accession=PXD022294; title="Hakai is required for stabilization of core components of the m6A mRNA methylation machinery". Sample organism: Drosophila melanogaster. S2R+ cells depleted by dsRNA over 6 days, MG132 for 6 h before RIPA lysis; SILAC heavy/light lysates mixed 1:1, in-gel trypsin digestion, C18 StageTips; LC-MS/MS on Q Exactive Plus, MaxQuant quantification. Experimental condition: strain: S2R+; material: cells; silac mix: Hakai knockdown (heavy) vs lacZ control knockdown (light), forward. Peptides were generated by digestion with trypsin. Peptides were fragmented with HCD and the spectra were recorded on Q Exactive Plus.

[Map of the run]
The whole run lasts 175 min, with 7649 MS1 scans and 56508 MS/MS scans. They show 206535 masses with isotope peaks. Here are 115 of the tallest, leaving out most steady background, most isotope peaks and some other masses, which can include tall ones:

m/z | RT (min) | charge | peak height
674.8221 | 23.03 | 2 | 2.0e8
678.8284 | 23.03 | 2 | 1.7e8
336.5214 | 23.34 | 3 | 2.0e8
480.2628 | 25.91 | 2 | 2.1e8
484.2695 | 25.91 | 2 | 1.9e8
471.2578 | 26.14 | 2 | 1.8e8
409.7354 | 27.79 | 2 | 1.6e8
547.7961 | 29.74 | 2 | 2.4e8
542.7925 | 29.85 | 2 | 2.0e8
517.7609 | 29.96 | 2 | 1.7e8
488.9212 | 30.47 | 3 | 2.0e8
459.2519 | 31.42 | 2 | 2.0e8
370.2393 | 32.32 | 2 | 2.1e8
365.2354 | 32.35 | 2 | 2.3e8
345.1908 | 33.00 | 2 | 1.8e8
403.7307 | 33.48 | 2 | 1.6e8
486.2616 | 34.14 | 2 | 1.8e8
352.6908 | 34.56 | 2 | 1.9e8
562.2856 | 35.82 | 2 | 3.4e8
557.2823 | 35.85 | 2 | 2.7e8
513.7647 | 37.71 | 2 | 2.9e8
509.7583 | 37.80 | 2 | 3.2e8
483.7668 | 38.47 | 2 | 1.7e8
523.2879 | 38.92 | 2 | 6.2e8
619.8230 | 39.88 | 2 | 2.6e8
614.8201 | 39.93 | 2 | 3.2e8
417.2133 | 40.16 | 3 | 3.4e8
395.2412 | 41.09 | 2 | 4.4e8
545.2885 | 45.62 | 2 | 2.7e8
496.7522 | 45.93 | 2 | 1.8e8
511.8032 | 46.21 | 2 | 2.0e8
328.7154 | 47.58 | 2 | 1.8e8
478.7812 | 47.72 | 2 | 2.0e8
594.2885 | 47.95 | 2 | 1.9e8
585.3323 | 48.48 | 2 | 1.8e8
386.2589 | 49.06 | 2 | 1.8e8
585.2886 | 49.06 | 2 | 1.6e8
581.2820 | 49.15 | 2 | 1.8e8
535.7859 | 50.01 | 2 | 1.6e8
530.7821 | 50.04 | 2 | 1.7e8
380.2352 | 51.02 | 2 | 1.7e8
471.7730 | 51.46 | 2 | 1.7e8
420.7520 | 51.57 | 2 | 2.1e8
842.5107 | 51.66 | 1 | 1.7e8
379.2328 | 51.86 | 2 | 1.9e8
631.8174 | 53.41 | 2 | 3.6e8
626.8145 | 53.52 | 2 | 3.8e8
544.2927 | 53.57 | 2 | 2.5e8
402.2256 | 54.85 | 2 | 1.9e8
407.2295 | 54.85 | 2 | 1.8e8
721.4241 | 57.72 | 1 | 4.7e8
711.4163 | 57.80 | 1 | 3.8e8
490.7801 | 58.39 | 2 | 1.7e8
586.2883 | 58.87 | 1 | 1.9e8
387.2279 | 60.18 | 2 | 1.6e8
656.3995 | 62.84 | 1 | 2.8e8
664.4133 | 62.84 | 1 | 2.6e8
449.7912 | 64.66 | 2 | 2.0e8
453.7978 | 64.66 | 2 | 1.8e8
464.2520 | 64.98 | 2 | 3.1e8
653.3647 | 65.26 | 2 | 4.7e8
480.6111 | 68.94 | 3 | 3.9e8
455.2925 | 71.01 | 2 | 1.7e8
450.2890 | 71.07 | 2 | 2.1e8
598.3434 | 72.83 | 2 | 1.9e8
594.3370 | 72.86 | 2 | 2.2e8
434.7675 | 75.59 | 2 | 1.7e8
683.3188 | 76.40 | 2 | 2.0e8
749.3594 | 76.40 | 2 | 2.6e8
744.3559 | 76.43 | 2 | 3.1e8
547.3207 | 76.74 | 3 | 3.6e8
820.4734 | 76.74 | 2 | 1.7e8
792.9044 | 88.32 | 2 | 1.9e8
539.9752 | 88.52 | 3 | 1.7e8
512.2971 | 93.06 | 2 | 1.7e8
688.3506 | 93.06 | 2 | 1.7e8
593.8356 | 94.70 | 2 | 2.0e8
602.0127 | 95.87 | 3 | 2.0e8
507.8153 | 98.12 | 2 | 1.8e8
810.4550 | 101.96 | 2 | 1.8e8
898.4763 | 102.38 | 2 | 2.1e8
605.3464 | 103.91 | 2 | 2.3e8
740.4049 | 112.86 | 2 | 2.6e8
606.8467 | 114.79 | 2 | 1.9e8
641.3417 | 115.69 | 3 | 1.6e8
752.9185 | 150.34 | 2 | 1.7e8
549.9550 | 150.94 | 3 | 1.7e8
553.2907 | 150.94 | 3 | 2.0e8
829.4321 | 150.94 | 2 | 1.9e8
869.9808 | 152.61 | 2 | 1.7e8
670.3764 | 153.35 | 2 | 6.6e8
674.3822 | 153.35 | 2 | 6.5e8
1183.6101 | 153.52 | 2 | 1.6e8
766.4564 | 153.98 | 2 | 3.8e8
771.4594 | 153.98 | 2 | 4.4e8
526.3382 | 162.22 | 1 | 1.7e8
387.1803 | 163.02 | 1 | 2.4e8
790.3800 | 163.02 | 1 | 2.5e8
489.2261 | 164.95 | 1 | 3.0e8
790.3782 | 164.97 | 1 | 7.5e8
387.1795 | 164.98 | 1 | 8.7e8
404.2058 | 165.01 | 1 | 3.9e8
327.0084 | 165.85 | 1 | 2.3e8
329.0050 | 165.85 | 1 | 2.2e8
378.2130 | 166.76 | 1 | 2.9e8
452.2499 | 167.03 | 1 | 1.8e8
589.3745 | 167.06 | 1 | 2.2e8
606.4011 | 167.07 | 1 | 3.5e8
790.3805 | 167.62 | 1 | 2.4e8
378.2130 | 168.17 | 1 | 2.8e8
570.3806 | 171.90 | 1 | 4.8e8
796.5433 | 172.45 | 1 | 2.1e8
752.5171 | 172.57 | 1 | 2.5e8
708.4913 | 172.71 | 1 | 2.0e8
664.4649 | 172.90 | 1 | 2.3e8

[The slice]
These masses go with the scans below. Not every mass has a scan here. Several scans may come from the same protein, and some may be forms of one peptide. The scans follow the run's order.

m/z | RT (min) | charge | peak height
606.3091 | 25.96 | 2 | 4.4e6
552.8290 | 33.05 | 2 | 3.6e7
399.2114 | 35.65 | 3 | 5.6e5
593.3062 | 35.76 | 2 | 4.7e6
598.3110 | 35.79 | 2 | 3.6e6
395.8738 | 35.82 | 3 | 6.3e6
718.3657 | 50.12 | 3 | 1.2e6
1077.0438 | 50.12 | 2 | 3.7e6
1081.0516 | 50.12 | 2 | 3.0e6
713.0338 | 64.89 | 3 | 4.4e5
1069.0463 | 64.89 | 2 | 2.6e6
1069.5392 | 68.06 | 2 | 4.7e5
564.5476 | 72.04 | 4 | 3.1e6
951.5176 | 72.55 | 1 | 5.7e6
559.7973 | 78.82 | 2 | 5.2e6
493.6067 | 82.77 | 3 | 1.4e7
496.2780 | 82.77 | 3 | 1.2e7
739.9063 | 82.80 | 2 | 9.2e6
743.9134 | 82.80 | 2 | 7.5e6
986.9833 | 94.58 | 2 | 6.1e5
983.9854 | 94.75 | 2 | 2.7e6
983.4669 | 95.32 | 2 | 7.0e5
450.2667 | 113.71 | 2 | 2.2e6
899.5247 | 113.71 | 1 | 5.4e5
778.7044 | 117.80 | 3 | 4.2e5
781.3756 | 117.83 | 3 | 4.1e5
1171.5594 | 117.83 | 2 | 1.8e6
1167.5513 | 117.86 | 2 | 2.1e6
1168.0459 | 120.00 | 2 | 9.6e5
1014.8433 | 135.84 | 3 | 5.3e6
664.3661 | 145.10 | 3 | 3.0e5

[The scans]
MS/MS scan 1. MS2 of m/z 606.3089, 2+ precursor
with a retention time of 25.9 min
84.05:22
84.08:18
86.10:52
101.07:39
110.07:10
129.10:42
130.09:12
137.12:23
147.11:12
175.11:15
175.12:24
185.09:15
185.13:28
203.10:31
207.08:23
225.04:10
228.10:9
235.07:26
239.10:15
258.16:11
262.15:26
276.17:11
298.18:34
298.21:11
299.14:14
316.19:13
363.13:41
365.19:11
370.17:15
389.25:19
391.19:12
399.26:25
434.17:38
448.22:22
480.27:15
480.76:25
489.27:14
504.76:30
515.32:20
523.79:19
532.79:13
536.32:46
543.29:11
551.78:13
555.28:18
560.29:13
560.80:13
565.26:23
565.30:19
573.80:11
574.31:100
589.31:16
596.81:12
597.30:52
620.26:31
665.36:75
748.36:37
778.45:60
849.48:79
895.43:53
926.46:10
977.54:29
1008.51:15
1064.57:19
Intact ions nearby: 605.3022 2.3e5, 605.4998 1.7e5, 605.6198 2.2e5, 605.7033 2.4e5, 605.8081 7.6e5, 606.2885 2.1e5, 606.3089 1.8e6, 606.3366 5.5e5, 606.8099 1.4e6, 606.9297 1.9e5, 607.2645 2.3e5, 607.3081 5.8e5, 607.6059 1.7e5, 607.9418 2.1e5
Shortlist:
  M[Oxidation]SQAIEHTLR[Label:13C(6)15N(4)], 99%
From: Ran-binding proteins 9/10 homolog (RanBPM, Q4Z8K6)
Fragment assignments:
185.13,y1
298.21,y2
399.26,y3
536.32,y4
665.36,y5
778.45,y6
849.48,y7
977.54,y8
489.27,y8(2+)
1064.57,y9
532.79,y9(2+)
235.07,b2
363.13,b3
434.17,b4
480.27,y8-H2O(2+)
480.76,y8-NH3(2+)
523.79,y9-H2O(2+)
299.14,b3-CH4SO
370.17,b4-CH4SO
207.08,a2
574.31,precursor-CH4SO(2+)
597.30,precursor-H2O(2+)
84.05,E-H2O immonium
86.10,L/I immonium
101.07,Q immonium
110.07,H immonium

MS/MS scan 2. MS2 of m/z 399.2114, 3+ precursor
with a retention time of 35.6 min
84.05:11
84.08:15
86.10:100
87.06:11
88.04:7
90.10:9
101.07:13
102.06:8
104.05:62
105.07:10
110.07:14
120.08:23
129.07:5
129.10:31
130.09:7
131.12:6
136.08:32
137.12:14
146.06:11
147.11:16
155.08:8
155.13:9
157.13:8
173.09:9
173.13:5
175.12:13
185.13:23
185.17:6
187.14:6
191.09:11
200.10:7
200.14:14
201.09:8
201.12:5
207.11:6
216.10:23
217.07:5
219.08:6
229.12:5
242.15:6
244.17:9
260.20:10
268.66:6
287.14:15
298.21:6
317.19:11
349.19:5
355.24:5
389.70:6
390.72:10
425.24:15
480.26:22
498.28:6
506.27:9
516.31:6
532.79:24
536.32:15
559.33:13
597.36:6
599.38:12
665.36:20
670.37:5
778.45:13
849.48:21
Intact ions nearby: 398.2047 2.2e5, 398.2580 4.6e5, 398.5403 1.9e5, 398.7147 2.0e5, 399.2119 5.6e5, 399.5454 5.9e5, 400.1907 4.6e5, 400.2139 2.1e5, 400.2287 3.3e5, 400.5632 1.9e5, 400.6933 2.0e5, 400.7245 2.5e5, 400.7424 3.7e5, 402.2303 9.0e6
Against scan 1, the neutral mass is about 15.99 Da lighter. The peaks in common include that scan's y1, y2, y4, y5, y6, y7 and y9(2+). Shifted by that mass: scan 1's b2 to 219.08.
Shortlist:
  MSQAIEHTLR[Label:13C(6)15N(4)], 99%
From: Ran-binding proteins 9/10 homolog (RanBPM, Q4Z8K6)
Fragment assignments:
185.13,y1
298.21,y2
536.32,y4
268.66,y4(2+)
665.36,y5
778.45,y6
849.48,y7
425.24,y7(2+)
532.79,y9(2+)
219.08,b2
191.09,a2
200.10,internal QA
216.10,internal SQ
287.14,internal SQA
84.05,E-H2O immonium
86.10,L/I immonium
101.07,Q immonium
102.06,E immonium
104.05,M immonium
110.07,H immonium

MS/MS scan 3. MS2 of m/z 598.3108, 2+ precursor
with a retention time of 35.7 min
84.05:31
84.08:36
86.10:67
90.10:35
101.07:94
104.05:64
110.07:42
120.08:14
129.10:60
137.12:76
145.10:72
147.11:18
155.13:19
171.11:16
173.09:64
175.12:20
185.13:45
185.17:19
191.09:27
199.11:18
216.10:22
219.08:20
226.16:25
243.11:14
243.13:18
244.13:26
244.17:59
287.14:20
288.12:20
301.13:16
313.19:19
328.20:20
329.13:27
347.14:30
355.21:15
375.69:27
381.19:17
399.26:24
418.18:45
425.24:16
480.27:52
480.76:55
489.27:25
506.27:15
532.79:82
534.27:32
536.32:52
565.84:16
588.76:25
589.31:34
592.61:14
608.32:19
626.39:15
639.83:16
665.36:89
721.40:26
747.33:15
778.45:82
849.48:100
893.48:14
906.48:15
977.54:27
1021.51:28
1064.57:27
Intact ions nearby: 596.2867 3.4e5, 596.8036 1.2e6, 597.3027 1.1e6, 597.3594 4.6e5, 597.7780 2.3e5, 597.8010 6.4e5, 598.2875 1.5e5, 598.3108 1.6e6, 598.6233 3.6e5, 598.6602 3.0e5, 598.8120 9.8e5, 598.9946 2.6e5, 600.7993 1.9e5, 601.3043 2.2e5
The same neutral mass as scan 2, in a different charge state and at about the same time. Recurring here: scan 2's b2, y1, y4, y5, y6, y7, y7(2+) and y9(2+).
Shortlist:
  MSQAIEHTLR[Label:13C(6)15N(4)], 99%
From: Ran-binding proteins 9/10 homolog (RanBPM, Q4Z8K6)
Fragment assignments:
185.13,y1
399.26,y3
536.32,y4
665.36,y5
778.45,y6
849.48,y7
425.24,y7(2+)
977.54,y8
489.27,y8(2+)
1064.57,y9
532.79,y9(2+)
219.08,b2
347.14,b3
418.18,b4
480.27,y8-H2O(2+)
480.76,y8-NH3(2+)
329.13,b3-H2O
191.09,a2
589.31,precursor-H2O(2+)
216.10,internal SQ
243.13,internal IE
287.14,internal SQA
313.19,internal QAI
84.05,E-H2O immonium
86.10,L/I immonium
101.07,Q immonium
104.05,M immonium
110.07,H immonium

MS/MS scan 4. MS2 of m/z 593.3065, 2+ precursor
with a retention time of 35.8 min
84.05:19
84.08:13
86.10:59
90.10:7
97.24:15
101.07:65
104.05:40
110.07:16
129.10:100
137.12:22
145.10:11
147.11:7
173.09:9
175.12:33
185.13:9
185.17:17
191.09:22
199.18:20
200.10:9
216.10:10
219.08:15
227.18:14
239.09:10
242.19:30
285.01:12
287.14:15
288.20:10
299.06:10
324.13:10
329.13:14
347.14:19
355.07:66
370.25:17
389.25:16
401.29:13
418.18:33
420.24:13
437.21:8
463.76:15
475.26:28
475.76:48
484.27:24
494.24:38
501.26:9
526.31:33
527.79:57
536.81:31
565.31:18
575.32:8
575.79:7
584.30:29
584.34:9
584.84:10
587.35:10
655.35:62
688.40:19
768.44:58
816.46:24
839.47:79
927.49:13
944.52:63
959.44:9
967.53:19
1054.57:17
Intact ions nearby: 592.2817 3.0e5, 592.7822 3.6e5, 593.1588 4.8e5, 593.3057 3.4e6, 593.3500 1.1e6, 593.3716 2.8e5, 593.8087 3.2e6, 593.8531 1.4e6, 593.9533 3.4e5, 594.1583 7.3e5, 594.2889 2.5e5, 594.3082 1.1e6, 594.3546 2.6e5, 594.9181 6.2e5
Relative to scan 3, this peptide measures about 10.01 Da lighter. Shared peaks include scan 3's b2, b3 and b4. Shifted by that mass: scan 3's y1 to 175.12, y3 to 389.25, y4 to 526.31, y5 to 655.35, y6 to 768.44.
Shortlist:
  MSQAIEHTLR, 99%
From: Ran-binding proteins 9/10 homolog (RanBPM, Q4Z8K6)
Fragment assignments:
175.12,y1
288.20,y2
389.25,y3
526.31,y4
655.35,y5
768.44,y6
839.47,y7
420.24,y7(2+)
967.53,y8
484.27,y8(2+)
1054.57,y9
527.79,y9(2+)
219.08,b2
347.14,b3
418.18,b4
475.26,y8-H2O(2+)
475.76,y8-NH3(2+)
329.13,b3-H2O
191.09,a2
584.30,precursor-H2O(2+)
185.13,internal AI
200.10,internal QA
216.10,internal SQ
287.14,internal SQA
84.05,E-H2O immonium
86.10,L/I immonium
101.07,Q immonium
104.05,M immonium
110.07,H immonium

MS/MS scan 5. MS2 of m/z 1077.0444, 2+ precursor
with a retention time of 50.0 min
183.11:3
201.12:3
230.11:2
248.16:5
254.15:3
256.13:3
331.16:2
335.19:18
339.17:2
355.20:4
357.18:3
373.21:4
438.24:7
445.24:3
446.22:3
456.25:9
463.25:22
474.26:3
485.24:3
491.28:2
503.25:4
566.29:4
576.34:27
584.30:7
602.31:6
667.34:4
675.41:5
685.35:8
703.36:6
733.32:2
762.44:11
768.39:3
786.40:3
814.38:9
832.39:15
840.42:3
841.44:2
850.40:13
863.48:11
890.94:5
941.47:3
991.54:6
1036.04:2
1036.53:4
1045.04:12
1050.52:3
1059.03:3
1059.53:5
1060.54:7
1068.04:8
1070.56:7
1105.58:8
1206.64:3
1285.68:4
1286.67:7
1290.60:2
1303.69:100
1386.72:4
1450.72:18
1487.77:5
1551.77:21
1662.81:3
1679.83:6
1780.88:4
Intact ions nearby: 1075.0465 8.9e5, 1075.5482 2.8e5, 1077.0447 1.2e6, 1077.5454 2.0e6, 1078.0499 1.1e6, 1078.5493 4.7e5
Shortlist:
  VTATTQTM[Oxidation]PTNQTSVIQSTK, 99%
From: Ran-binding proteins 9/10 homolog (RanBPM, Q4Z8K6)
Fragment assignments:
248.16,y2
335.19,y3
463.25,y4
576.34,y5
675.41,y6
762.44,y7
863.48,y8
991.54,y9
1105.58,y10
1206.64,y11
1303.69,y12
1450.72,y13
1551.77,y14
1679.83,y15
840.42,y15(2+)
1780.88,y16
890.94,y16(2+)
941.47,y17(2+)
201.12,b2
373.21,b4
474.26,b5
602.31,b6
703.36,b7
850.40,b8
1290.60,b12
445.24,y4-H2O
446.22,y4-NH3
1285.68,y12-H2O
1286.67,y12-NH3
1386.72,y13-CH4SO
1487.77,y14-CH4SO
1662.81,y15-NH3
183.11,b2-H2O
254.15,b3-H2O
355.20,b4-H2O
456.25,b5-H2O
584.30,b6-H2O
685.35,b7-H2O
786.40,b8-CH4SO
832.39,b8-H2O
1045.04,precursor-CH4SO(2+)
1068.04,precursor-H2O(2+)
230.11,internal TQ
331.16,internal TTQ

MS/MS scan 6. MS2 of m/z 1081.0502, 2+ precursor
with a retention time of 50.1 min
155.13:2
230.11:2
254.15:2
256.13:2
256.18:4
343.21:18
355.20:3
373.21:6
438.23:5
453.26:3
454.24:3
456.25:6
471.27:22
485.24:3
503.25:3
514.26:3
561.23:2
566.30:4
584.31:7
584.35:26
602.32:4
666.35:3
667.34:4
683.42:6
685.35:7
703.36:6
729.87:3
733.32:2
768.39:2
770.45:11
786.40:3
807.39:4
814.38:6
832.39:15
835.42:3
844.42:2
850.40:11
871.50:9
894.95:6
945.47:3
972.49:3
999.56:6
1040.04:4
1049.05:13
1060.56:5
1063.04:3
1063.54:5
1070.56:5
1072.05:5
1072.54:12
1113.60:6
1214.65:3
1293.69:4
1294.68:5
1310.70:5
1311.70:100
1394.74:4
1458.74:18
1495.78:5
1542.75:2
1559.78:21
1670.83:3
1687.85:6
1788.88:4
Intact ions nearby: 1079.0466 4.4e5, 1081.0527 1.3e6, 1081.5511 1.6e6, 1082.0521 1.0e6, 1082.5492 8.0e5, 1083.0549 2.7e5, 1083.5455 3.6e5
Against scan 5, this peptide measures about 8.01 Da heavier. Shared peaks include scan 5's b4, b6, b7 and b8. Shifted by that mass: scan 5's y2 to 256.18, y3 to 343.21, y4 to 471.27, y5 to 584.35, y6 to 683.42.
Shortlist:
  VTATTQTM[Oxidation]PTNQTSVIQSTK[Label:13C(6)15N(2)], 99%
From: Ran-binding proteins 9/10 homolog (RanBPM, Q4Z8K6)
Fragment assignments:
155.13,y1
256.18,y2
343.21,y3
471.27,y4
584.35,y5
683.42,y6
770.45,y7
871.50,y8
999.56,y9
1113.60,y10
1214.65,y11
1311.70,y12
1458.74,y13
729.87,y13(2+)
1559.78,y14
1687.85,y15
844.42,y15(2+)
1788.88,y16
894.95,y16(2+)
945.47,y17(2+)
373.21,b4
602.32,b6
703.36,b7
850.40,b8
453.26,y4-H2O
454.24,y4-NH3
1293.69,y12-H2O
1294.68,y12-NH3
1394.74,y13-CH4SO
1495.78,y14-CH4SO
1542.75,y14-NH3
1670.83,y15-NH3
835.42,y15-H2O(2+)
972.49,y18-NH3(2+)
254.15,b3-H2O
355.20,b4-H2O
456.25,b5-H2O
584.31,b6-H2O
685.35,b7-H2O
786.40,b8-CH4SO
832.39,b8-H2O
1049.05,precursor-CH4SO(2+)
1072.05,precursor-H2O(2+)
1072.54,precursor-NH3(2+)
230.11,internal TQ

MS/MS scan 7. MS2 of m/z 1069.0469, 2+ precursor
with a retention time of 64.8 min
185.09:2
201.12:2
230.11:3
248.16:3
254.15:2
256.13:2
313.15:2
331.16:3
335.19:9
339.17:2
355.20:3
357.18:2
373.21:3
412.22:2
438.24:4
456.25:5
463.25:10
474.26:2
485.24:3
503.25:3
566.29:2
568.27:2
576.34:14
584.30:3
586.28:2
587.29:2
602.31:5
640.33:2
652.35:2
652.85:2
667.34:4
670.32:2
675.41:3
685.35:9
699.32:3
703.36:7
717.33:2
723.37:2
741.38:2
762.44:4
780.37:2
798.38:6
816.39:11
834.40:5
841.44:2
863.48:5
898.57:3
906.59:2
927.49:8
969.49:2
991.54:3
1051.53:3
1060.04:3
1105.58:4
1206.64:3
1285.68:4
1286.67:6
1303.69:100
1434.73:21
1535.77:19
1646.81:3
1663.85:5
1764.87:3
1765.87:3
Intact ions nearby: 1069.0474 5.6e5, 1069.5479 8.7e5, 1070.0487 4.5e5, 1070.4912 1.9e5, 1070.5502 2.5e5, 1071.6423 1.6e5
Compared with scan 5, this peptide measures about 15.99 Da lighter. Recurring here: scan 5's y5, y6, y7, y8, y9, y10, y11 and y12. Moved by the same mass: scan 5's b8 to 834.40, y13 to 1434.73, y14 to 1535.77, y15 to 1663.85, y16 to 1764.87.
Shortlist:
  VTATTQTMPTNQTSVIQSTK, 99%
From: Ran-binding proteins 9/10 homolog (RanBPM, Q4Z8K6)
Fragment assignments:
248.16,y2
335.19,y3
463.25,y4
576.34,y5
675.41,y6
762.44,y7
863.48,y8
991.54,y9
1105.58,y10
1206.64,y11
1303.69,y12
652.35,y12(2+)
1434.73,y13
1535.77,y14
1663.85,y15
1764.87,y16
201.12,b2
373.21,b4
474.26,b5
602.31,b6
703.36,b7
834.40,b8
1285.68,y12-H2O
1646.81,y15-NH3
254.15,b3-H2O
355.20,b4-H2O
456.25,b5-H2O
584.30,b6-H2O
685.35,b7-H2O
816.39,b8-H2O
1060.04,precursor-H2O(2+)
230.11,internal TQ
313.15,internal PTN
331.16,internal TTQ
652.85,y12(2+) iso1
1286.67,y12-H2O iso1
1765.87,y16 iso1

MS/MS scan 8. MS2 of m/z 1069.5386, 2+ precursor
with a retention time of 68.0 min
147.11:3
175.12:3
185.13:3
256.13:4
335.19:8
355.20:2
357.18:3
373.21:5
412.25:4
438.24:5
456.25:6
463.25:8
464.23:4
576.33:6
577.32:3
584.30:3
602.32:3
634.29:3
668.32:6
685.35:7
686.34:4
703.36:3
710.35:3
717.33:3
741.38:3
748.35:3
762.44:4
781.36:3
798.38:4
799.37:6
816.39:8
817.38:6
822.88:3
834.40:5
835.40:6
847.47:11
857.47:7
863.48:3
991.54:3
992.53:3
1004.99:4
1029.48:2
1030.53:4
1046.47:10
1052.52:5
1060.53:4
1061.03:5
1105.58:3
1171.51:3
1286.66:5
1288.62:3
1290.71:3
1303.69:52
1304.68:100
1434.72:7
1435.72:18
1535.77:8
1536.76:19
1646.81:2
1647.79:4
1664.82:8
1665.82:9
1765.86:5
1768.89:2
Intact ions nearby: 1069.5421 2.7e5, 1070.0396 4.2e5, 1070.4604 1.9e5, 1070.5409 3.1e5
Shortlist:
  VTATTQTMPTN[Deamidated]QTSVIQSTK, 45%
  VTATTQTMPTNQ[Deamidated]TSVIQSTK, 35%
From: Ran-binding proteins 9/10 homolog (RanBPM, Q4Z8K6), if the peptide is right
Fragment assignments for the first candidate:
147.11,y1
335.19,y3
463.25,y4
576.33,y5
762.44,y7
863.48,y8
991.54,y9
1304.68,y12
1435.72,y13
1536.76,y14
1664.82,y15
1765.86,y16
373.21,b4
602.32,b6
703.36,b7
834.40,b8
1286.66,y12-H2O
1646.81,y15-H2O
1647.79,y15-NH3
355.20,b4-H2O
456.25,b5-H2O
584.30,b6-H2O
685.35,b7-H2O
686.34,b7-NH3
816.39,b8-H2O
817.38,b8-NH3
1060.53,precursor-H2O(2+)
1061.03,precursor-NH3(2+)
1665.82,y15 iso1

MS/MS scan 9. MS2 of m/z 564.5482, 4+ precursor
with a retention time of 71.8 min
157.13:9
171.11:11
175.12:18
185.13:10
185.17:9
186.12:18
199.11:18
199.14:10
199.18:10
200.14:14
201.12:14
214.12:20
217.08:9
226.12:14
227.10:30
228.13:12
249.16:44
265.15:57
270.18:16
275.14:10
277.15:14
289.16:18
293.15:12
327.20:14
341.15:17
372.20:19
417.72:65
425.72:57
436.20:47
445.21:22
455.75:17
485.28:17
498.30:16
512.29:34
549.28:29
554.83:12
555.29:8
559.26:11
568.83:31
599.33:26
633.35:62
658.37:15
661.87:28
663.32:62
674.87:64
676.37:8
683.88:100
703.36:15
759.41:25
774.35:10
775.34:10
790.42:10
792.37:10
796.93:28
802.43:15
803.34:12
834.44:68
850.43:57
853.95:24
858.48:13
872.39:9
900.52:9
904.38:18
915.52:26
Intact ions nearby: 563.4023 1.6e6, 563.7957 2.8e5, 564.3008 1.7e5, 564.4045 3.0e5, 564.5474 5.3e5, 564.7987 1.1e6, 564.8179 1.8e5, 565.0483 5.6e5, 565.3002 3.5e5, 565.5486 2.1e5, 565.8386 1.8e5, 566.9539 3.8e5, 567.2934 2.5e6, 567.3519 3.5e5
Shortlist:
  KIDRYPHLLETPENLM[Oxidation]NR, 99%
From: Ran-binding proteins 9/10 homolog (RanBPM, Q4Z8K6)
Fragment assignments:
175.12,y1
289.16,y2
436.20,y3
549.28,y4
275.14,y4(2+)
663.32,y5
792.37,y6
445.21,y7(2+)
455.75,b7(2+)
512.29,b8(2+)
568.83,b9(2+)
633.35,b10(2+)
683.88,b11(2+)
796.93,b13(2+)
853.95,b14(2+)
372.20,y3-CH4SO
485.28,y4-CH4SO
599.33,y5-CH4SO
774.35,y6-H2O
775.34,y6-NH3
872.39,y7-NH3
658.37,b5-H2O
674.87,b11-H2O(2+)
171.11,internal TP-CO
199.11,internal TP
200.14,internal NL-CO
227.10,internal PE
228.13,internal NL
341.15,internal PEN

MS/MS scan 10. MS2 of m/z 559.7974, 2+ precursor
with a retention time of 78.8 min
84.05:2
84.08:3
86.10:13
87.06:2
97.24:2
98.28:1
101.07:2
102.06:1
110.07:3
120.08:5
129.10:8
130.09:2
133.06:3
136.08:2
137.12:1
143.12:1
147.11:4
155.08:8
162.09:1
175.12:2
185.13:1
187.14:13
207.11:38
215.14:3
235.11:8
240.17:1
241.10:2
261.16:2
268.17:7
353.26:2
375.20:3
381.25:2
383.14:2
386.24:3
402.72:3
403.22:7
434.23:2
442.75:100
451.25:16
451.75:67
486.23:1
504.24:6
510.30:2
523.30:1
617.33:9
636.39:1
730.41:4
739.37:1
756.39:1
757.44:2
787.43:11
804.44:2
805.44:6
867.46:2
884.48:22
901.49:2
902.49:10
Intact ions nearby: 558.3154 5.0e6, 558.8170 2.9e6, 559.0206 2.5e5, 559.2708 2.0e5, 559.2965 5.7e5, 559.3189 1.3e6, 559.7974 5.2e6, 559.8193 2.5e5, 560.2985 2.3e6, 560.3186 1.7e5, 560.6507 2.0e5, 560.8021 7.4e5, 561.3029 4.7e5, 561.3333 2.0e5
Shortlist:
  SFPGLLENNK, 99%
From: Ran-binding proteins 9/10 homolog (RanBPM, Q4Z8K6)
Fragment assignments:
147.11,y1
261.16,y2
375.20,y3
504.24,y4
617.33,y5
730.41,y6
787.43,y7
884.48,y8
442.75,y8(2+)
235.11,b2
129.10,y1-H2O
130.09,y1-NH3
486.23,y4-H2O
867.46,y8-NH3
434.23,y8-NH3(2+)
207.11,a2
155.08,internal PG
268.17,internal PGL
381.25,internal PGLL
510.30,internal PGLLE
84.05,E-H2O immonium
84.08,K-NH3 immonium
86.10,L/I immonium
87.06,N immonium
102.06,E immonium
120.08,F immonium

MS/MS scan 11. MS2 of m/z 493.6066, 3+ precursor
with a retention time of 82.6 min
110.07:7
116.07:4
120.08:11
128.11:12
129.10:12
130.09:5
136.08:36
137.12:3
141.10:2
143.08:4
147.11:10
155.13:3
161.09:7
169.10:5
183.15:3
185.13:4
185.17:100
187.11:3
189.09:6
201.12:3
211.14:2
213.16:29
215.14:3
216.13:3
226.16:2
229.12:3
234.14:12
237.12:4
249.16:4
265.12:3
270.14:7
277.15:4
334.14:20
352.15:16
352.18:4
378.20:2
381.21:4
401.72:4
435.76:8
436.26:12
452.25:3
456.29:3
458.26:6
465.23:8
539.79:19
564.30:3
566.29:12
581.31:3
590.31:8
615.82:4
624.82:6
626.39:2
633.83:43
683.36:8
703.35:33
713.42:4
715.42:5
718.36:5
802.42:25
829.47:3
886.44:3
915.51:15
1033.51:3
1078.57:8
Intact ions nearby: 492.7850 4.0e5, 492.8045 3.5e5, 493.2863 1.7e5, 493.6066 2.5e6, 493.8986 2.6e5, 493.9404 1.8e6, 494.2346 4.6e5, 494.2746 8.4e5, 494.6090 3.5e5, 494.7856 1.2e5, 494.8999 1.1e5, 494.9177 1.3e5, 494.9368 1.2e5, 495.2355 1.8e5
Shortlist:
  LVSTYLVHNAFSK, 99%
From: Ran-binding proteins 9/10 homolog (RanBPM, Q4Z8K6)
Fragment assignments:
147.11,y1
234.14,y2
381.21,y3
452.25,y4
566.29,y5
703.35,y6
352.18,y6(2+)
802.42,y7
401.72,y7(2+)
915.51,y8
458.26,y8(2+)
1078.57,y9
539.79,y9(2+)
590.31,y10(2+)
633.83,y11(2+)
683.36,y12(2+)
213.16,b2
564.30,b5
129.10,y1-H2O
130.09,y1-NH3
216.13,y2-H2O
581.31,y10-H2O(2+)
624.82,y11-H2O(2+)
185.17,a2
161.09,internal ST-CO
169.10,internal VS-H2O
187.11,internal VS
189.09,internal ST
237.12,internal TY-CO
249.16,internal YL-CO
265.12,internal TY
277.15,internal YL
334.14,internal STY-H2O
352.15,internal STY
378.20,internal TYL
465.23,internal STYL
110.07,H immonium
120.08,F immonium
136.08,Y immonium

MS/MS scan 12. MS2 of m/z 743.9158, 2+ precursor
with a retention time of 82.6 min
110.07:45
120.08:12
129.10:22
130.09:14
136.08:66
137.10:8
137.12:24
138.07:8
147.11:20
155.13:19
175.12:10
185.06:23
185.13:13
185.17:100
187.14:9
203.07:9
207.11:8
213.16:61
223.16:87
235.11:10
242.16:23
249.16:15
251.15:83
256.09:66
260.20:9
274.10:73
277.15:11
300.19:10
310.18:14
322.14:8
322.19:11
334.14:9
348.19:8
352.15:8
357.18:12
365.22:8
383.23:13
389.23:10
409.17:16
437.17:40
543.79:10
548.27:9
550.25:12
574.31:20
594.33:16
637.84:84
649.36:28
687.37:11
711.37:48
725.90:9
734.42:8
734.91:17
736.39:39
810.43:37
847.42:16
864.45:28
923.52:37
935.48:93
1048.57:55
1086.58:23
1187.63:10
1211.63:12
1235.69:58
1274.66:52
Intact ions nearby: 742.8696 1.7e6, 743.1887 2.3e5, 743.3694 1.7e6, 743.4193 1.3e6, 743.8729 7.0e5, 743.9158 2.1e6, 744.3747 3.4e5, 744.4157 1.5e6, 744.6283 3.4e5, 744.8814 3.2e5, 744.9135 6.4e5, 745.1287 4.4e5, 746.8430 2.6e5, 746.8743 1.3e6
Compared with scan 11, this peptide measures about 8.02 Da heavier. Recurring here: scan 11's b2. Moved by the same mass: that scan's y1 to 155.13, y2 to 242.16, y3 to 389.23, y5 to 574.31, y6 to 711.37.
Shortlist:
  LVSTYLVHNAFSK[Label:13C(6)15N(2)], 99%
From: Ran-binding proteins 9/10 homolog (RanBPM, Q4Z8K6)
Fragment assignments:
155.13,y1
242.16,y2
389.23,y3
574.31,y5
711.37,y6
810.43,y7
923.52,y8
1086.58,y9
543.79,y9(2+)
1187.63,y10
1274.66,y11
637.84,y11(2+)
687.37,y12(2+)
213.16,b2
300.19,b3
137.12,y1-H2O
383.23,b4-H2O
185.17,a2
734.91,precursor-H2O(2+)
207.11,internal FS-CO
235.11,internal FS
249.16,internal YL-CO
277.15,internal YL
334.14,internal STY-H2O
352.15,internal STY
110.07,H immonium
120.08,F immonium
136.08,Y immonium

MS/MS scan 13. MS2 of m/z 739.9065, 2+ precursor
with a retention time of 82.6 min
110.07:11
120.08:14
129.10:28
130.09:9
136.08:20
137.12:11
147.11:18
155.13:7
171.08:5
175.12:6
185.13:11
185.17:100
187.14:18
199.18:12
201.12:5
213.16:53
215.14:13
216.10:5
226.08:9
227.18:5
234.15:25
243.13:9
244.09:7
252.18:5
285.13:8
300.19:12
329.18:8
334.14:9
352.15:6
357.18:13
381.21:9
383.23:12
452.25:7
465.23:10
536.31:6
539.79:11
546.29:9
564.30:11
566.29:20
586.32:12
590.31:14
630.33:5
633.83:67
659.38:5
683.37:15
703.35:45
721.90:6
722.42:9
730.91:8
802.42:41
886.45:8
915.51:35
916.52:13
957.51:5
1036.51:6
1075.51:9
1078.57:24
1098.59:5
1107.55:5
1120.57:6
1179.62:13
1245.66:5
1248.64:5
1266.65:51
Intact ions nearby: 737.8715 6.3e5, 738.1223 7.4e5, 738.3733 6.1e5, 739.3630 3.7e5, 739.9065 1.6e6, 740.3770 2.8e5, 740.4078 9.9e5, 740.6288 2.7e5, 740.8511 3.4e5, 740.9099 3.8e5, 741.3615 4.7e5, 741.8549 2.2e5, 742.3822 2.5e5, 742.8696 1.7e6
The same neutral mass as scan 11, in a different charge state and at about the same time. Recurring here: scan 11's y6, y7, y8, y9, y9(2+), y10(2+), y11(2+) and y12(2+).
Shortlist:
  LVSTYLVHNAFSK, 99%
From: Ran-binding proteins 9/10 homolog (RanBPM, Q4Z8K6)
Fragment assignments:
147.11,y1
234.15,y2
381.21,y3
452.25,y4
566.29,y5
703.35,y6
802.42,y7
915.51,y8
1078.57,y9
539.79,y9(2+)
1179.62,y10
590.31,y10(2+)
1266.65,y11
633.83,y11(2+)
683.37,y12(2+)
213.16,b2
300.19,b3
564.30,b5
1098.59,b10
1245.66,b11
129.10,y1-H2O
130.09,y1-NH3
1248.64,y11-H2O
383.23,b4-H2O
546.29,b5-H2O
659.38,b6-H2O
185.17,a2
536.31,a5
334.14,internal STY-H2O
352.15,internal STY
465.23,internal STYL
110.07,H immonium
120.08,F immonium
136.08,Y immonium

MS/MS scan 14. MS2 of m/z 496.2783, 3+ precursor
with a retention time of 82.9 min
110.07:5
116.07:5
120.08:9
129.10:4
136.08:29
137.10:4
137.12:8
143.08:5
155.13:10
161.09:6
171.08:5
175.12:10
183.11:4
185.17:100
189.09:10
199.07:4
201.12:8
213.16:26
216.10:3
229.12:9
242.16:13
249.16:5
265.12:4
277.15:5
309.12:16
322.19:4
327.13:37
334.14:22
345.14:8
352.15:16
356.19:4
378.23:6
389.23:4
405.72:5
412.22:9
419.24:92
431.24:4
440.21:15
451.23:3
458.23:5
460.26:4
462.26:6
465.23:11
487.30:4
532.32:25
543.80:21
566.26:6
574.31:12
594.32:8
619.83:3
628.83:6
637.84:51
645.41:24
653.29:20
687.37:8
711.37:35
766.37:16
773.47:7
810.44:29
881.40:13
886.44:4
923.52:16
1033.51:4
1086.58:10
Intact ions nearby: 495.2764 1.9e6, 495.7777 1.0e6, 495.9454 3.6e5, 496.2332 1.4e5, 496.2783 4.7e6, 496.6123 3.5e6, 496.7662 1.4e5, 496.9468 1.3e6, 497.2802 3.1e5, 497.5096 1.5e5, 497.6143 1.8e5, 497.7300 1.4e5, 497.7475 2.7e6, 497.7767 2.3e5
Same neutral mass as scan 12, at another charge and at about the same time. Shared peaks include that scan's y5, y6, y7, y8, y9, y9(2+), y11(2+) and y12(2+).
Shortlist:
  LVSTYLVHNAFSK[Label:13C(6)15N(2)], 99%
From: Ran-binding proteins 9/10 homolog (RanBPM, Q4Z8K6)
Fragment assignments:
155.13,y1
242.16,y2
389.23,y3
460.26,y4
574.31,y5
711.37,y6
356.19,y6(2+)
810.44,y7
405.72,y7(2+)
923.52,y8
462.26,y8(2+)
1086.58,y9
543.80,y9(2+)
594.32,y10(2+)
637.84,y11(2+)
687.37,y12(2+)
213.16,b2
137.12,y1-H2O
628.83,y11-H2O(2+)
185.17,a2
161.09,internal ST-CO
171.08,internal ST-H2O
189.09,internal ST
249.16,internal YL-CO
265.12,internal TY
277.15,internal YL
334.14,internal STY-H2O
352.15,internal STY
465.23,internal STYL
110.07,H immonium
120.08,F immonium
136.08,Y immonium

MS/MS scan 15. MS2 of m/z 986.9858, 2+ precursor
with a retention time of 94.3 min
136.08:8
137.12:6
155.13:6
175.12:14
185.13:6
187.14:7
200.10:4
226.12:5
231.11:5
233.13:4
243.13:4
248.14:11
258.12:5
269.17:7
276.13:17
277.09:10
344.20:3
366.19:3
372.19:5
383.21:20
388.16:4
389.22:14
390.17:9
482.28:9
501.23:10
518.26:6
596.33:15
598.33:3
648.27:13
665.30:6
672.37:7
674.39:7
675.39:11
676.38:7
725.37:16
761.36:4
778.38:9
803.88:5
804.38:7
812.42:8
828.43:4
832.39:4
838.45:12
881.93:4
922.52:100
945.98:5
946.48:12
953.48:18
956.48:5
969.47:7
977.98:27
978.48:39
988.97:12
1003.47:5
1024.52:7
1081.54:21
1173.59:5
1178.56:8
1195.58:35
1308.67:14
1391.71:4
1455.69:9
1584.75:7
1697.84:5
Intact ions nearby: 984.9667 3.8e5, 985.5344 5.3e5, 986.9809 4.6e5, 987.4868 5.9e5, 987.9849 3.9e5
Shortlist:
  QFIEM[Oxidation]INGADIENVNNK[Label:13C(6)15N(2)], 99%
From: Ran-binding proteins 9/10 homolog (RanBPM, Q4Z8K6)
Fragment assignments:
155.13,y1
269.17,y2
383.21,y3
482.28,y4
596.33,y5
725.37,y6
838.45,y7
953.48,y8
1024.52,y9
1081.54,y10
1195.58,y11
1308.67,y12
1455.69,y13
1584.75,y14
1697.84,y15
276.13,b2
389.22,b3
518.26,b4
665.30,b5
778.38,b6
137.12,y1-H2O
366.19,y3-NH3
1178.56,y11-NH3
258.12,b2-H2O
372.19,b3-NH3
501.23,b4-NH3
648.27,b5-NH3
761.36,b6-NH3
828.43,b7-CH4SO
956.48,b9-CH4SO
248.14,a2
977.98,precursor-H2O(2+)
978.48,precursor-NH3(2+)
243.13,internal IE
277.09,internal EM[Oxidation]
390.17,internal IEM[Oxidation]

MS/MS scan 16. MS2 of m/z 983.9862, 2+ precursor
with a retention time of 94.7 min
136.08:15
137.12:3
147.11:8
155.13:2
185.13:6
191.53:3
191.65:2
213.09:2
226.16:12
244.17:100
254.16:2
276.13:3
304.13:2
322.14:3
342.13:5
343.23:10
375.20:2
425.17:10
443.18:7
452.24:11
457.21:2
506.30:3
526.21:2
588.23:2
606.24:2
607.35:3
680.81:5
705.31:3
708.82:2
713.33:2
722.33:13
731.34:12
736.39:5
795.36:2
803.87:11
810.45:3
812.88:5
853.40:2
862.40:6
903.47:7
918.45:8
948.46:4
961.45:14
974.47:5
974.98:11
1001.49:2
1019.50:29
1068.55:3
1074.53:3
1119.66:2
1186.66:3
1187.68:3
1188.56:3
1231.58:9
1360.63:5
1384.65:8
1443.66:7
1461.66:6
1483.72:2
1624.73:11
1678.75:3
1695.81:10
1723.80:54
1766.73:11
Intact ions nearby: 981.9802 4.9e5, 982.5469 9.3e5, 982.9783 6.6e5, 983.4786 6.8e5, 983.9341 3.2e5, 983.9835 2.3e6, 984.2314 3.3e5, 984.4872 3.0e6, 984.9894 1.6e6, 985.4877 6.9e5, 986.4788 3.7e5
Shortlist: no confident match

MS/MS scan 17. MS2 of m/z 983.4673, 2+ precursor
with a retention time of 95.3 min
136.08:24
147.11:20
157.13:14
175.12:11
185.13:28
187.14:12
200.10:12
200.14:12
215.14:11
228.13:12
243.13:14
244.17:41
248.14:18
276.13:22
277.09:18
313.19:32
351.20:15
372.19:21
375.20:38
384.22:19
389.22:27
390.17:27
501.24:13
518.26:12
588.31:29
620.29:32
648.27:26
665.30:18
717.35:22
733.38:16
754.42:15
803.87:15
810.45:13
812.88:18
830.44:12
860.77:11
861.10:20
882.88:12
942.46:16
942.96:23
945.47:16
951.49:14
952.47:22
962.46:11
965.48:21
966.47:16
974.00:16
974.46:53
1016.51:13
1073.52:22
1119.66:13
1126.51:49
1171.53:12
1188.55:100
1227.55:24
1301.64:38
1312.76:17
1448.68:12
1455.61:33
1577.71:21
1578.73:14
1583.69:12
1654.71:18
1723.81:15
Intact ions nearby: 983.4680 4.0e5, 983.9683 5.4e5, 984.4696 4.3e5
Against scan 15, the neutral mass is about 7.04 Da lighter. The peaks in common include that scan's b2, b3, b4 and b5. Shifted by that mass: scan 15's y11 to 1188.55, y12 to 1301.64, y13 to 1448.68, y14 to 1577.71.
Shortlist:
  QFIEM[Oxidation]IN[Deamidated]GADIENVNNK, 99%
From: Ran-binding proteins 9/10 homolog (RanBPM, Q4Z8K6)
Fragment assignments:
147.11,y1
375.20,y3
588.31,y5
717.35,y6
830.44,y7
945.47,y8
1016.51,y9
1073.52,y10
1188.55,y11
1301.64,y12
1448.68,y13
1577.71,y14
276.13,b2
389.22,b3
518.26,b4
665.30,b5
1171.53,y11-NH3
372.19,b3-NH3
501.24,b4-NH3
648.27,b5-NH3
248.14,a2
974.46,precursor-H2O(2+)
215.14,internal IE-CO
243.13,internal IE
277.09,internal EM[Oxidation]
390.17,internal IEM[Oxidation]

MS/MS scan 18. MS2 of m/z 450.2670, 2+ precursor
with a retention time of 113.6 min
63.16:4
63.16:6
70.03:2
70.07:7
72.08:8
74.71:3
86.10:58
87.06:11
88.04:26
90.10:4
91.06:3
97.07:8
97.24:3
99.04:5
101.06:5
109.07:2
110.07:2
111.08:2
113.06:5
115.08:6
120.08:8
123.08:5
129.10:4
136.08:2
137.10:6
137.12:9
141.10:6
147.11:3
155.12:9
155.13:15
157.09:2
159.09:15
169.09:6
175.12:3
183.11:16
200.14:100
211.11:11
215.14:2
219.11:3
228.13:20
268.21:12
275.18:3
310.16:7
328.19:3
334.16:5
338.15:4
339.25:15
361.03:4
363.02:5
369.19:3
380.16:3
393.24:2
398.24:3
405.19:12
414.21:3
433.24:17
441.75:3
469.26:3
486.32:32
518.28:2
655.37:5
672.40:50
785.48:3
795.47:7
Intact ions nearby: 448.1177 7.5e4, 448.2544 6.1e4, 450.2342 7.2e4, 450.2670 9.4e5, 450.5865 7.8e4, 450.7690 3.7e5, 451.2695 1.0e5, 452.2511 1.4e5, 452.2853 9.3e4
Shortlist:
  NLWFALK[Label:13C(6)15N(2)], 99%
From: Ran-binding proteins 9/10 homolog (RanBPM, Q4Z8K6)
Fragment assignments:
155.13,y1
268.21,y2
339.25,y3
486.32,y4
672.40,y5
785.48,y6
393.24,y6(2+)
228.13,b2
414.21,b3
137.12,y1-H2O
655.37,y5-NH3
328.19,y5-NH3(2+)
211.11,b2-NH3
87.06,a1
200.14,a2
441.75,precursor-NH3(2+)
219.11,internal FA
334.16,internal WF
405.19,internal WFA
518.28,internal LWFA
86.10,L/I immonium
120.08,F immonium
159.09,W immonium

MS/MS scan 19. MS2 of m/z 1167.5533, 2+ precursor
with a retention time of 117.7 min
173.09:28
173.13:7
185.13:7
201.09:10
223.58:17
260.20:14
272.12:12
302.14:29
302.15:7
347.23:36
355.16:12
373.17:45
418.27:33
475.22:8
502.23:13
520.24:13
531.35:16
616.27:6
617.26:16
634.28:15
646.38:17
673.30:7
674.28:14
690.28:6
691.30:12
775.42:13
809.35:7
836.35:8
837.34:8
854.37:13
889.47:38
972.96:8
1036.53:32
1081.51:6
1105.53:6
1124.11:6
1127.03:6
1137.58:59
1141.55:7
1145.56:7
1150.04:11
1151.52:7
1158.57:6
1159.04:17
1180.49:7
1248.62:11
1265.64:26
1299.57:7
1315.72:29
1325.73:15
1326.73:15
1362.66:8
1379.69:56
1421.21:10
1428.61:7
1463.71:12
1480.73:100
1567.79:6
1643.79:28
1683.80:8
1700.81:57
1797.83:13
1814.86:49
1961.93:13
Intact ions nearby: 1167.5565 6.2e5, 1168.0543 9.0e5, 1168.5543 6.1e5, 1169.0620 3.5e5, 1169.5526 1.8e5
Shortlist:
  TAEAFNGYTNQTFNEDLASIK, 99%
From: Ran-binding proteins 9/10 homolog (RanBPM, Q4Z8K6)
Fragment assignments:
260.20,y2
347.23,y3
418.27,y4
531.35,y5
646.38,y6
775.42,y7
889.47,y8
1036.53,y9
1137.58,y10
1265.64,y11
1379.69,y12
1480.73,y13
1643.79,y14
1700.81,y15
1814.86,y16
1961.93,y17
1081.51,y19(2+)
173.09,b2
302.14,b3
373.17,b4
520.24,b5
634.28,b6
691.30,b7
854.37,b8
1248.62,y11-NH3
1362.66,y12-NH3
1463.71,y13-NH3
1683.80,y15-NH3
1797.83,y16-NH3
972.96,y17-NH3(2+)
355.16,b4-H2O
502.23,b5-H2O
616.27,b6-H2O
617.26,b6-NH3
673.30,b7-H2O
674.28,b7-NH3
836.35,b8-H2O
837.34,b8-NH3
1180.49,b11-NH3
1428.61,b13-NH3
1159.04,precursor-NH3(2+)
185.13,internal LA
201.09,internal AE
272.12,internal AEA

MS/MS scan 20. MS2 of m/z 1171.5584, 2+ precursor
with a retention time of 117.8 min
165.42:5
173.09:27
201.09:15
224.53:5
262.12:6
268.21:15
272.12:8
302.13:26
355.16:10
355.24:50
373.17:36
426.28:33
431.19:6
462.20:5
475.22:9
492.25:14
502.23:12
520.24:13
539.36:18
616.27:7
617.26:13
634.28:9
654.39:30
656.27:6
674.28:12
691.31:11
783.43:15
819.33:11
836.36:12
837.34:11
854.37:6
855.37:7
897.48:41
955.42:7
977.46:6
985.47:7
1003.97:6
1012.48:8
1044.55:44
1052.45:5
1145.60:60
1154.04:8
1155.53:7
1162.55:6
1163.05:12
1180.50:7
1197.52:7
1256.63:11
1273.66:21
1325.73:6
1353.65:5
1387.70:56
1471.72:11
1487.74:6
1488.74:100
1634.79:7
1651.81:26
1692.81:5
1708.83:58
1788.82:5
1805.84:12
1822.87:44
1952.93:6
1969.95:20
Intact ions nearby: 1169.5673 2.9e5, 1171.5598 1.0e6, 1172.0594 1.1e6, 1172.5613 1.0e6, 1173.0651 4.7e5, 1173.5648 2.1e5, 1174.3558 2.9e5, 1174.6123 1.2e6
Against scan 19, this peptide measures about 8.01 Da heavier. Shared peaks include scan 19's b2, b3, b4, b5, b6, b7 and b8. Shifted by that mass: scan 19's y2 to 268.21, y3 to 355.24, y4 to 426.28, y5 to 539.36, y6 to 654.39.
Shortlist:
  TAEAFNGYTNQTFNEDLASIK[Label:13C(6)15N(2)], 99%
From: Ran-binding proteins 9/10 homolog (RanBPM, Q4Z8K6)
Fragment assignments:
268.21,y2
355.24,y3
426.28,y4
539.36,y5
654.39,y6
783.43,y7
897.48,y8
1044.55,y9
1145.60,y10
1273.66,y11
1387.70,y12
1488.74,y13
1651.81,y14
1708.83,y15
1822.87,y16
1969.95,y17
985.47,y17(2+)
173.09,b2
302.13,b3
373.17,b4
520.24,b5
634.28,b6
691.31,b7
854.37,b8
955.42,b9
1197.52,b11
1256.63,y11-NH3
1471.72,y13-NH3
1634.79,y14-NH3
1805.84,y16-NH3
1952.93,y17-NH3
1012.48,y18-NH3(2+)
355.16,b4-H2O
502.23,b5-H2O
616.27,b6-H2O
617.26,b6-NH3
674.28,b7-NH3
836.36,b8-H2O
837.34,b8-NH3
1180.50,b11-NH3
492.25,a5
1162.55,precursor-H2O(2+)
1163.05,precursor-NH3(2+)
201.09,internal AE
262.12,internal FN
272.12,internal AEA
462.20,internal EAFN

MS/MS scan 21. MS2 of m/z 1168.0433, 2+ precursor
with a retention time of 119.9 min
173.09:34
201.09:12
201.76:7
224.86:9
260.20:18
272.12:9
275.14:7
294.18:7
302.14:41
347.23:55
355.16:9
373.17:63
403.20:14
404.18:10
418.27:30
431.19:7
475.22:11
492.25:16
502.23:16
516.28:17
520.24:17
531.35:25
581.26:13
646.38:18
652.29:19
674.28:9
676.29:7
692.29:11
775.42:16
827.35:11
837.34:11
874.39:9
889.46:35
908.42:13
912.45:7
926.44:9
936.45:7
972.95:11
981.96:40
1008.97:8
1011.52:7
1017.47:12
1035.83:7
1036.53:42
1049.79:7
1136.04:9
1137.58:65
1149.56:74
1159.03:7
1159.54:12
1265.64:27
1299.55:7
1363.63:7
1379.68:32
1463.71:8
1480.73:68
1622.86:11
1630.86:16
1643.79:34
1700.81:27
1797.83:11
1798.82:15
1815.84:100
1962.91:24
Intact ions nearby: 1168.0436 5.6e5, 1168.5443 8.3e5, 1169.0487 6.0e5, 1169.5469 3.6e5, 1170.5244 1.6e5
Compared with scan 19, the neutral mass is about 0.98 Da heavier. Shared peaks include scan 19's y8, y9, y10, y11, y12, y13, y14 and y15. Moved by the same mass: that scan's b7 to 692.29, y16 to 1815.84, y17 to 1962.91.
Shortlist:
  TAEAFN[Deamidated]GYTNQTFNEDLASIK, 99%
From: Ran-binding proteins 9/10 homolog (RanBPM, Q4Z8K6)
Fragment assignments:
260.20,y2
347.23,y3
418.27,y4
531.35,y5
646.38,y6
775.42,y7
889.46,y8
1036.53,y9
1137.58,y10
1265.64,y11
1379.68,y12
1480.73,y13
1643.79,y14
1700.81,y15
1815.84,y16
908.42,y16(2+)
1962.91,y17
981.96,y17(2+)
1017.47,y18(2+)
173.09,b2
302.14,b3
373.17,b4
520.24,b5
692.29,b7
1299.55,b12
1463.71,y13-NH3
1797.83,y16-H2O
1798.82,y16-NH3
972.95,y17-H2O(2+)
1008.97,y18-NH3(2+)
355.16,b4-H2O
502.23,b5-H2O
674.28,b7-H2O
837.34,b8-H2O
492.25,a5
1159.03,precursor-H2O(2+)
201.09,internal AE
272.12,internal AEA
1159.54,precursor-H2O(2+) iso1

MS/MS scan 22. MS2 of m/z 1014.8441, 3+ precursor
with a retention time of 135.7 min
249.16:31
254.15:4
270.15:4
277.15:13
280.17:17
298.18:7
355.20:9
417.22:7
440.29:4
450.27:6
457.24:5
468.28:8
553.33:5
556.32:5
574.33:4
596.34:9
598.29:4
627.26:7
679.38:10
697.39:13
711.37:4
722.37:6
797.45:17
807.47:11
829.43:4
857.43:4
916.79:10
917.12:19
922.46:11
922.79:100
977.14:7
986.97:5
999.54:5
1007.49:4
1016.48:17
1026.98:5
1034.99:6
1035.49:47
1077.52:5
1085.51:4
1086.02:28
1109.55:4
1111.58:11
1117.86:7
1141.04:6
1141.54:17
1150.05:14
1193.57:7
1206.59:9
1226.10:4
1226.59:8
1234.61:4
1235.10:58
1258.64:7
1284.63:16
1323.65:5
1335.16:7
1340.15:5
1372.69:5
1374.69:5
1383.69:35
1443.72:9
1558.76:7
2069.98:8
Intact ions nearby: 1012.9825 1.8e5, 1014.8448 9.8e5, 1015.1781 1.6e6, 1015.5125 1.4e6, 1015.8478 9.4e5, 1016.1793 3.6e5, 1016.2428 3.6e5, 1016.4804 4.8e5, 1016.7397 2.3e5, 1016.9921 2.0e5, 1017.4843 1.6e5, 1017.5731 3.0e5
Shortlist:
  LYPTVGLQTPGEEVDANFGQEPFK[Label:13C(6)15N(2)]FDK[Label:13C(6)15N(2)], 99%
From: Ran-binding proteins 9/10 homolog (RanBPM, Q4Z8K6)
Fragment assignments:
270.15,y2
417.22,y3
553.33,y4
797.45,y6
1111.58,y9
1258.64,y10
1372.69,y11
1443.72,y12
722.37,y12(2+)
1558.76,y13
986.97,y17(2+)
2069.98,y18
1035.49,y18(2+)
1086.02,y19(2+)
1150.05,y20(2+)
1206.59,y21(2+)
1235.10,y22(2+)
1284.63,y23(2+)
1335.16,y24(2+)
1383.69,y25(2+)
922.79,y25(3+)
977.14,y26(3+)
277.15,b2
574.33,b5
1026.98,y18-NH3(2+)
1141.04,y20-H2O(2+)
1141.54,y20-NH3(2+)
1226.10,y22-H2O(2+)
1226.59,y22-NH3(2+)
1374.69,y25-H2O(2+)
457.24,b4-H2O
249.16,a2
280.17,internal PTV-H2O
298.18,internal PTV
355.20,internal PTVG
468.28,internal PTVGL
596.34,internal PTVGLQ
627.26,internal PGEEVD

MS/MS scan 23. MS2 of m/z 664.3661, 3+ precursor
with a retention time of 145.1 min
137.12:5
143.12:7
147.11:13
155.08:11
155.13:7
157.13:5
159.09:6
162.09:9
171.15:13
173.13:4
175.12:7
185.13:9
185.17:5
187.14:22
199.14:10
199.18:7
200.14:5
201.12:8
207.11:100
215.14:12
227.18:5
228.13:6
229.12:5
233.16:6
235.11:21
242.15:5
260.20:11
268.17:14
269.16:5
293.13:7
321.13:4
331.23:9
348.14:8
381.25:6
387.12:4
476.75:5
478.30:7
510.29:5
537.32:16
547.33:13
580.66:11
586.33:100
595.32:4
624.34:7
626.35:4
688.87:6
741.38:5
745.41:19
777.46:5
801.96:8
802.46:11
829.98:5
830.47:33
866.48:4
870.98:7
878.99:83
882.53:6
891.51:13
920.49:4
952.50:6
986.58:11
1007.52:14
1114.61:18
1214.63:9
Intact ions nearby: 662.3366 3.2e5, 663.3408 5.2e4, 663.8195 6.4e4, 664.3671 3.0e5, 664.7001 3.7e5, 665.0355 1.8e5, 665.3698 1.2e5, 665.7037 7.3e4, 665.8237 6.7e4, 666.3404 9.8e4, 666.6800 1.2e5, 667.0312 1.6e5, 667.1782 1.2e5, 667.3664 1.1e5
Compared with scan 10, this peptide measures about 872.50 Da heavier. The peaks in common include scan 10's b2 and y1. Shifted by that mass, divided by the ion's charge: that scan's y8(2+) to 878.99 (y15(2+) here).
Shortlist:
  SFPGLLENNKNLWFALK, 99%
From: Ran-binding proteins 9/10 homolog (RanBPM, Q4Z8K6)
Fragment assignments:
147.11,y1
260.20,y2
331.23,y3
478.30,y4
777.46,y6
891.51,y7
624.34,y10(2+)
688.87,y11(2+)
745.41,y12(2+)
801.96,y13(2+)
830.47,y14(2+)
878.99,y15(2+)
586.33,y15(3+)
235.11,b2
207.11,a2
155.08,internal PG
157.13,internal AL-CO
185.13,internal AL
199.18,internal LL-CO
200.14,internal NL-CO
227.18,internal LL
228.13,internal NL
268.17,internal PGL
381.25,internal PGLL
510.29,internal PGLLE
159.09,W immonium
802.46,y13(2+) iso1

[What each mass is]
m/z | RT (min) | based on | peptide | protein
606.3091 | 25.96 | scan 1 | M[Oxidation]SQAIEHTLR[Label:13C(6)15N(4)] | RanBPM
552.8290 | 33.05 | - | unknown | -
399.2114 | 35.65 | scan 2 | MSQAIEHTLR[Label:13C(6)15N(4)] | RanBPM
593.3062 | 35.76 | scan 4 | MSQAIEHTLR | RanBPM
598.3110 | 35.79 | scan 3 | MSQAIEHTLR[Label:13C(6)15N(4)] | RanBPM
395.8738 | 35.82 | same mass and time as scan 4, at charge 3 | MSQAIEHTLR | RanBPM
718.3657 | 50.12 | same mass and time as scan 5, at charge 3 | VTATTQTM[Oxidation]PTNQTSVIQSTK | RanBPM
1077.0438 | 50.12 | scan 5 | VTATTQTM[Oxidation]PTNQTSVIQSTK | RanBPM
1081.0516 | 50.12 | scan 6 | VTATTQTM[Oxidation]PTNQTSVIQSTK[Label:13C(6)15N(2)] | RanBPM
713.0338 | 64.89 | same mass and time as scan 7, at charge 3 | VTATTQTMPTNQTSVIQSTK | RanBPM
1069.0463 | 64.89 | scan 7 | VTATTQTMPTNQTSVIQSTK | RanBPM
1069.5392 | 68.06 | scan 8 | VTATTQTMPTN[Deamidated]QTSVIQSTK (only a guess) | RanBPM, if the peptide is right
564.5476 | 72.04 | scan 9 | KIDRYPHLLETPENLM[Oxidation]NR | RanBPM
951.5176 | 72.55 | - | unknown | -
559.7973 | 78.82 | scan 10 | SFPGLLENNK | RanBPM
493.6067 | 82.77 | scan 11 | LVSTYLVHNAFSK | RanBPM
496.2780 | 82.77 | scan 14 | LVSTYLVHNAFSK[Label:13C(6)15N(2)] | RanBPM
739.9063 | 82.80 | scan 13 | LVSTYLVHNAFSK | RanBPM
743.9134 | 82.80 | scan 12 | LVSTYLVHNAFSK[Label:13C(6)15N(2)] | RanBPM
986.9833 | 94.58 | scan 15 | QFIEM[Oxidation]INGADIENVNNK[Label:13C(6)15N(2)] | RanBPM
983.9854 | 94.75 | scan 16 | unknown | -
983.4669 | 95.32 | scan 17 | QFIEM[Oxidation]IN[Deamidated]GADIENVNNK | RanBPM
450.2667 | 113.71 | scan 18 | NLWFALK[Label:13C(6)15N(2)] | RanBPM
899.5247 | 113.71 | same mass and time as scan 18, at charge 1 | NLWFALK[Label:13C(6)15N(2)] | RanBPM
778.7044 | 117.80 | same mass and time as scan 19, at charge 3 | TAEAFNGYTNQTFNEDLASIK | RanBPM
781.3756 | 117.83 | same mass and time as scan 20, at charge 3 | TAEAFNGYTNQTFNEDLASIK[Label:13C(6)15N(2)] | RanBPM
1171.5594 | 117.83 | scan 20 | TAEAFNGYTNQTFNEDLASIK[Label:13C(6)15N(2)] | RanBPM
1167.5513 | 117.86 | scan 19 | TAEAFNGYTNQTFNEDLASIK | RanBPM
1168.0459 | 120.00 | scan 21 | TAEAFN[Deamidated]GYTNQTFNEDLASIK | RanBPM
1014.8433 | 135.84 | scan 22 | LYPTVGLQTPGEEVDANFGQEPFK[Label:13C(6)15N(2)]FDK[Label:13C(6)15N(2)] | RanBPM
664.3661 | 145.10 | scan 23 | SFPGLLENNKNLWFALK | RanBPM

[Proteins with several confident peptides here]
- Scans 1, 2, 3, 4, 5, 6, 7, 9, 10, 11, 12, 13, 14, 15, 17, 18, 19, 20, 21, 22 and 23: 10 peptides of Ran-binding proteins 9/10 homolog (RanBPM, Q4Z8K6). These scans cover residues 565-591, 606-657, 671-697 and 700-736 of its 962 residues. Scan 8 may belong here too.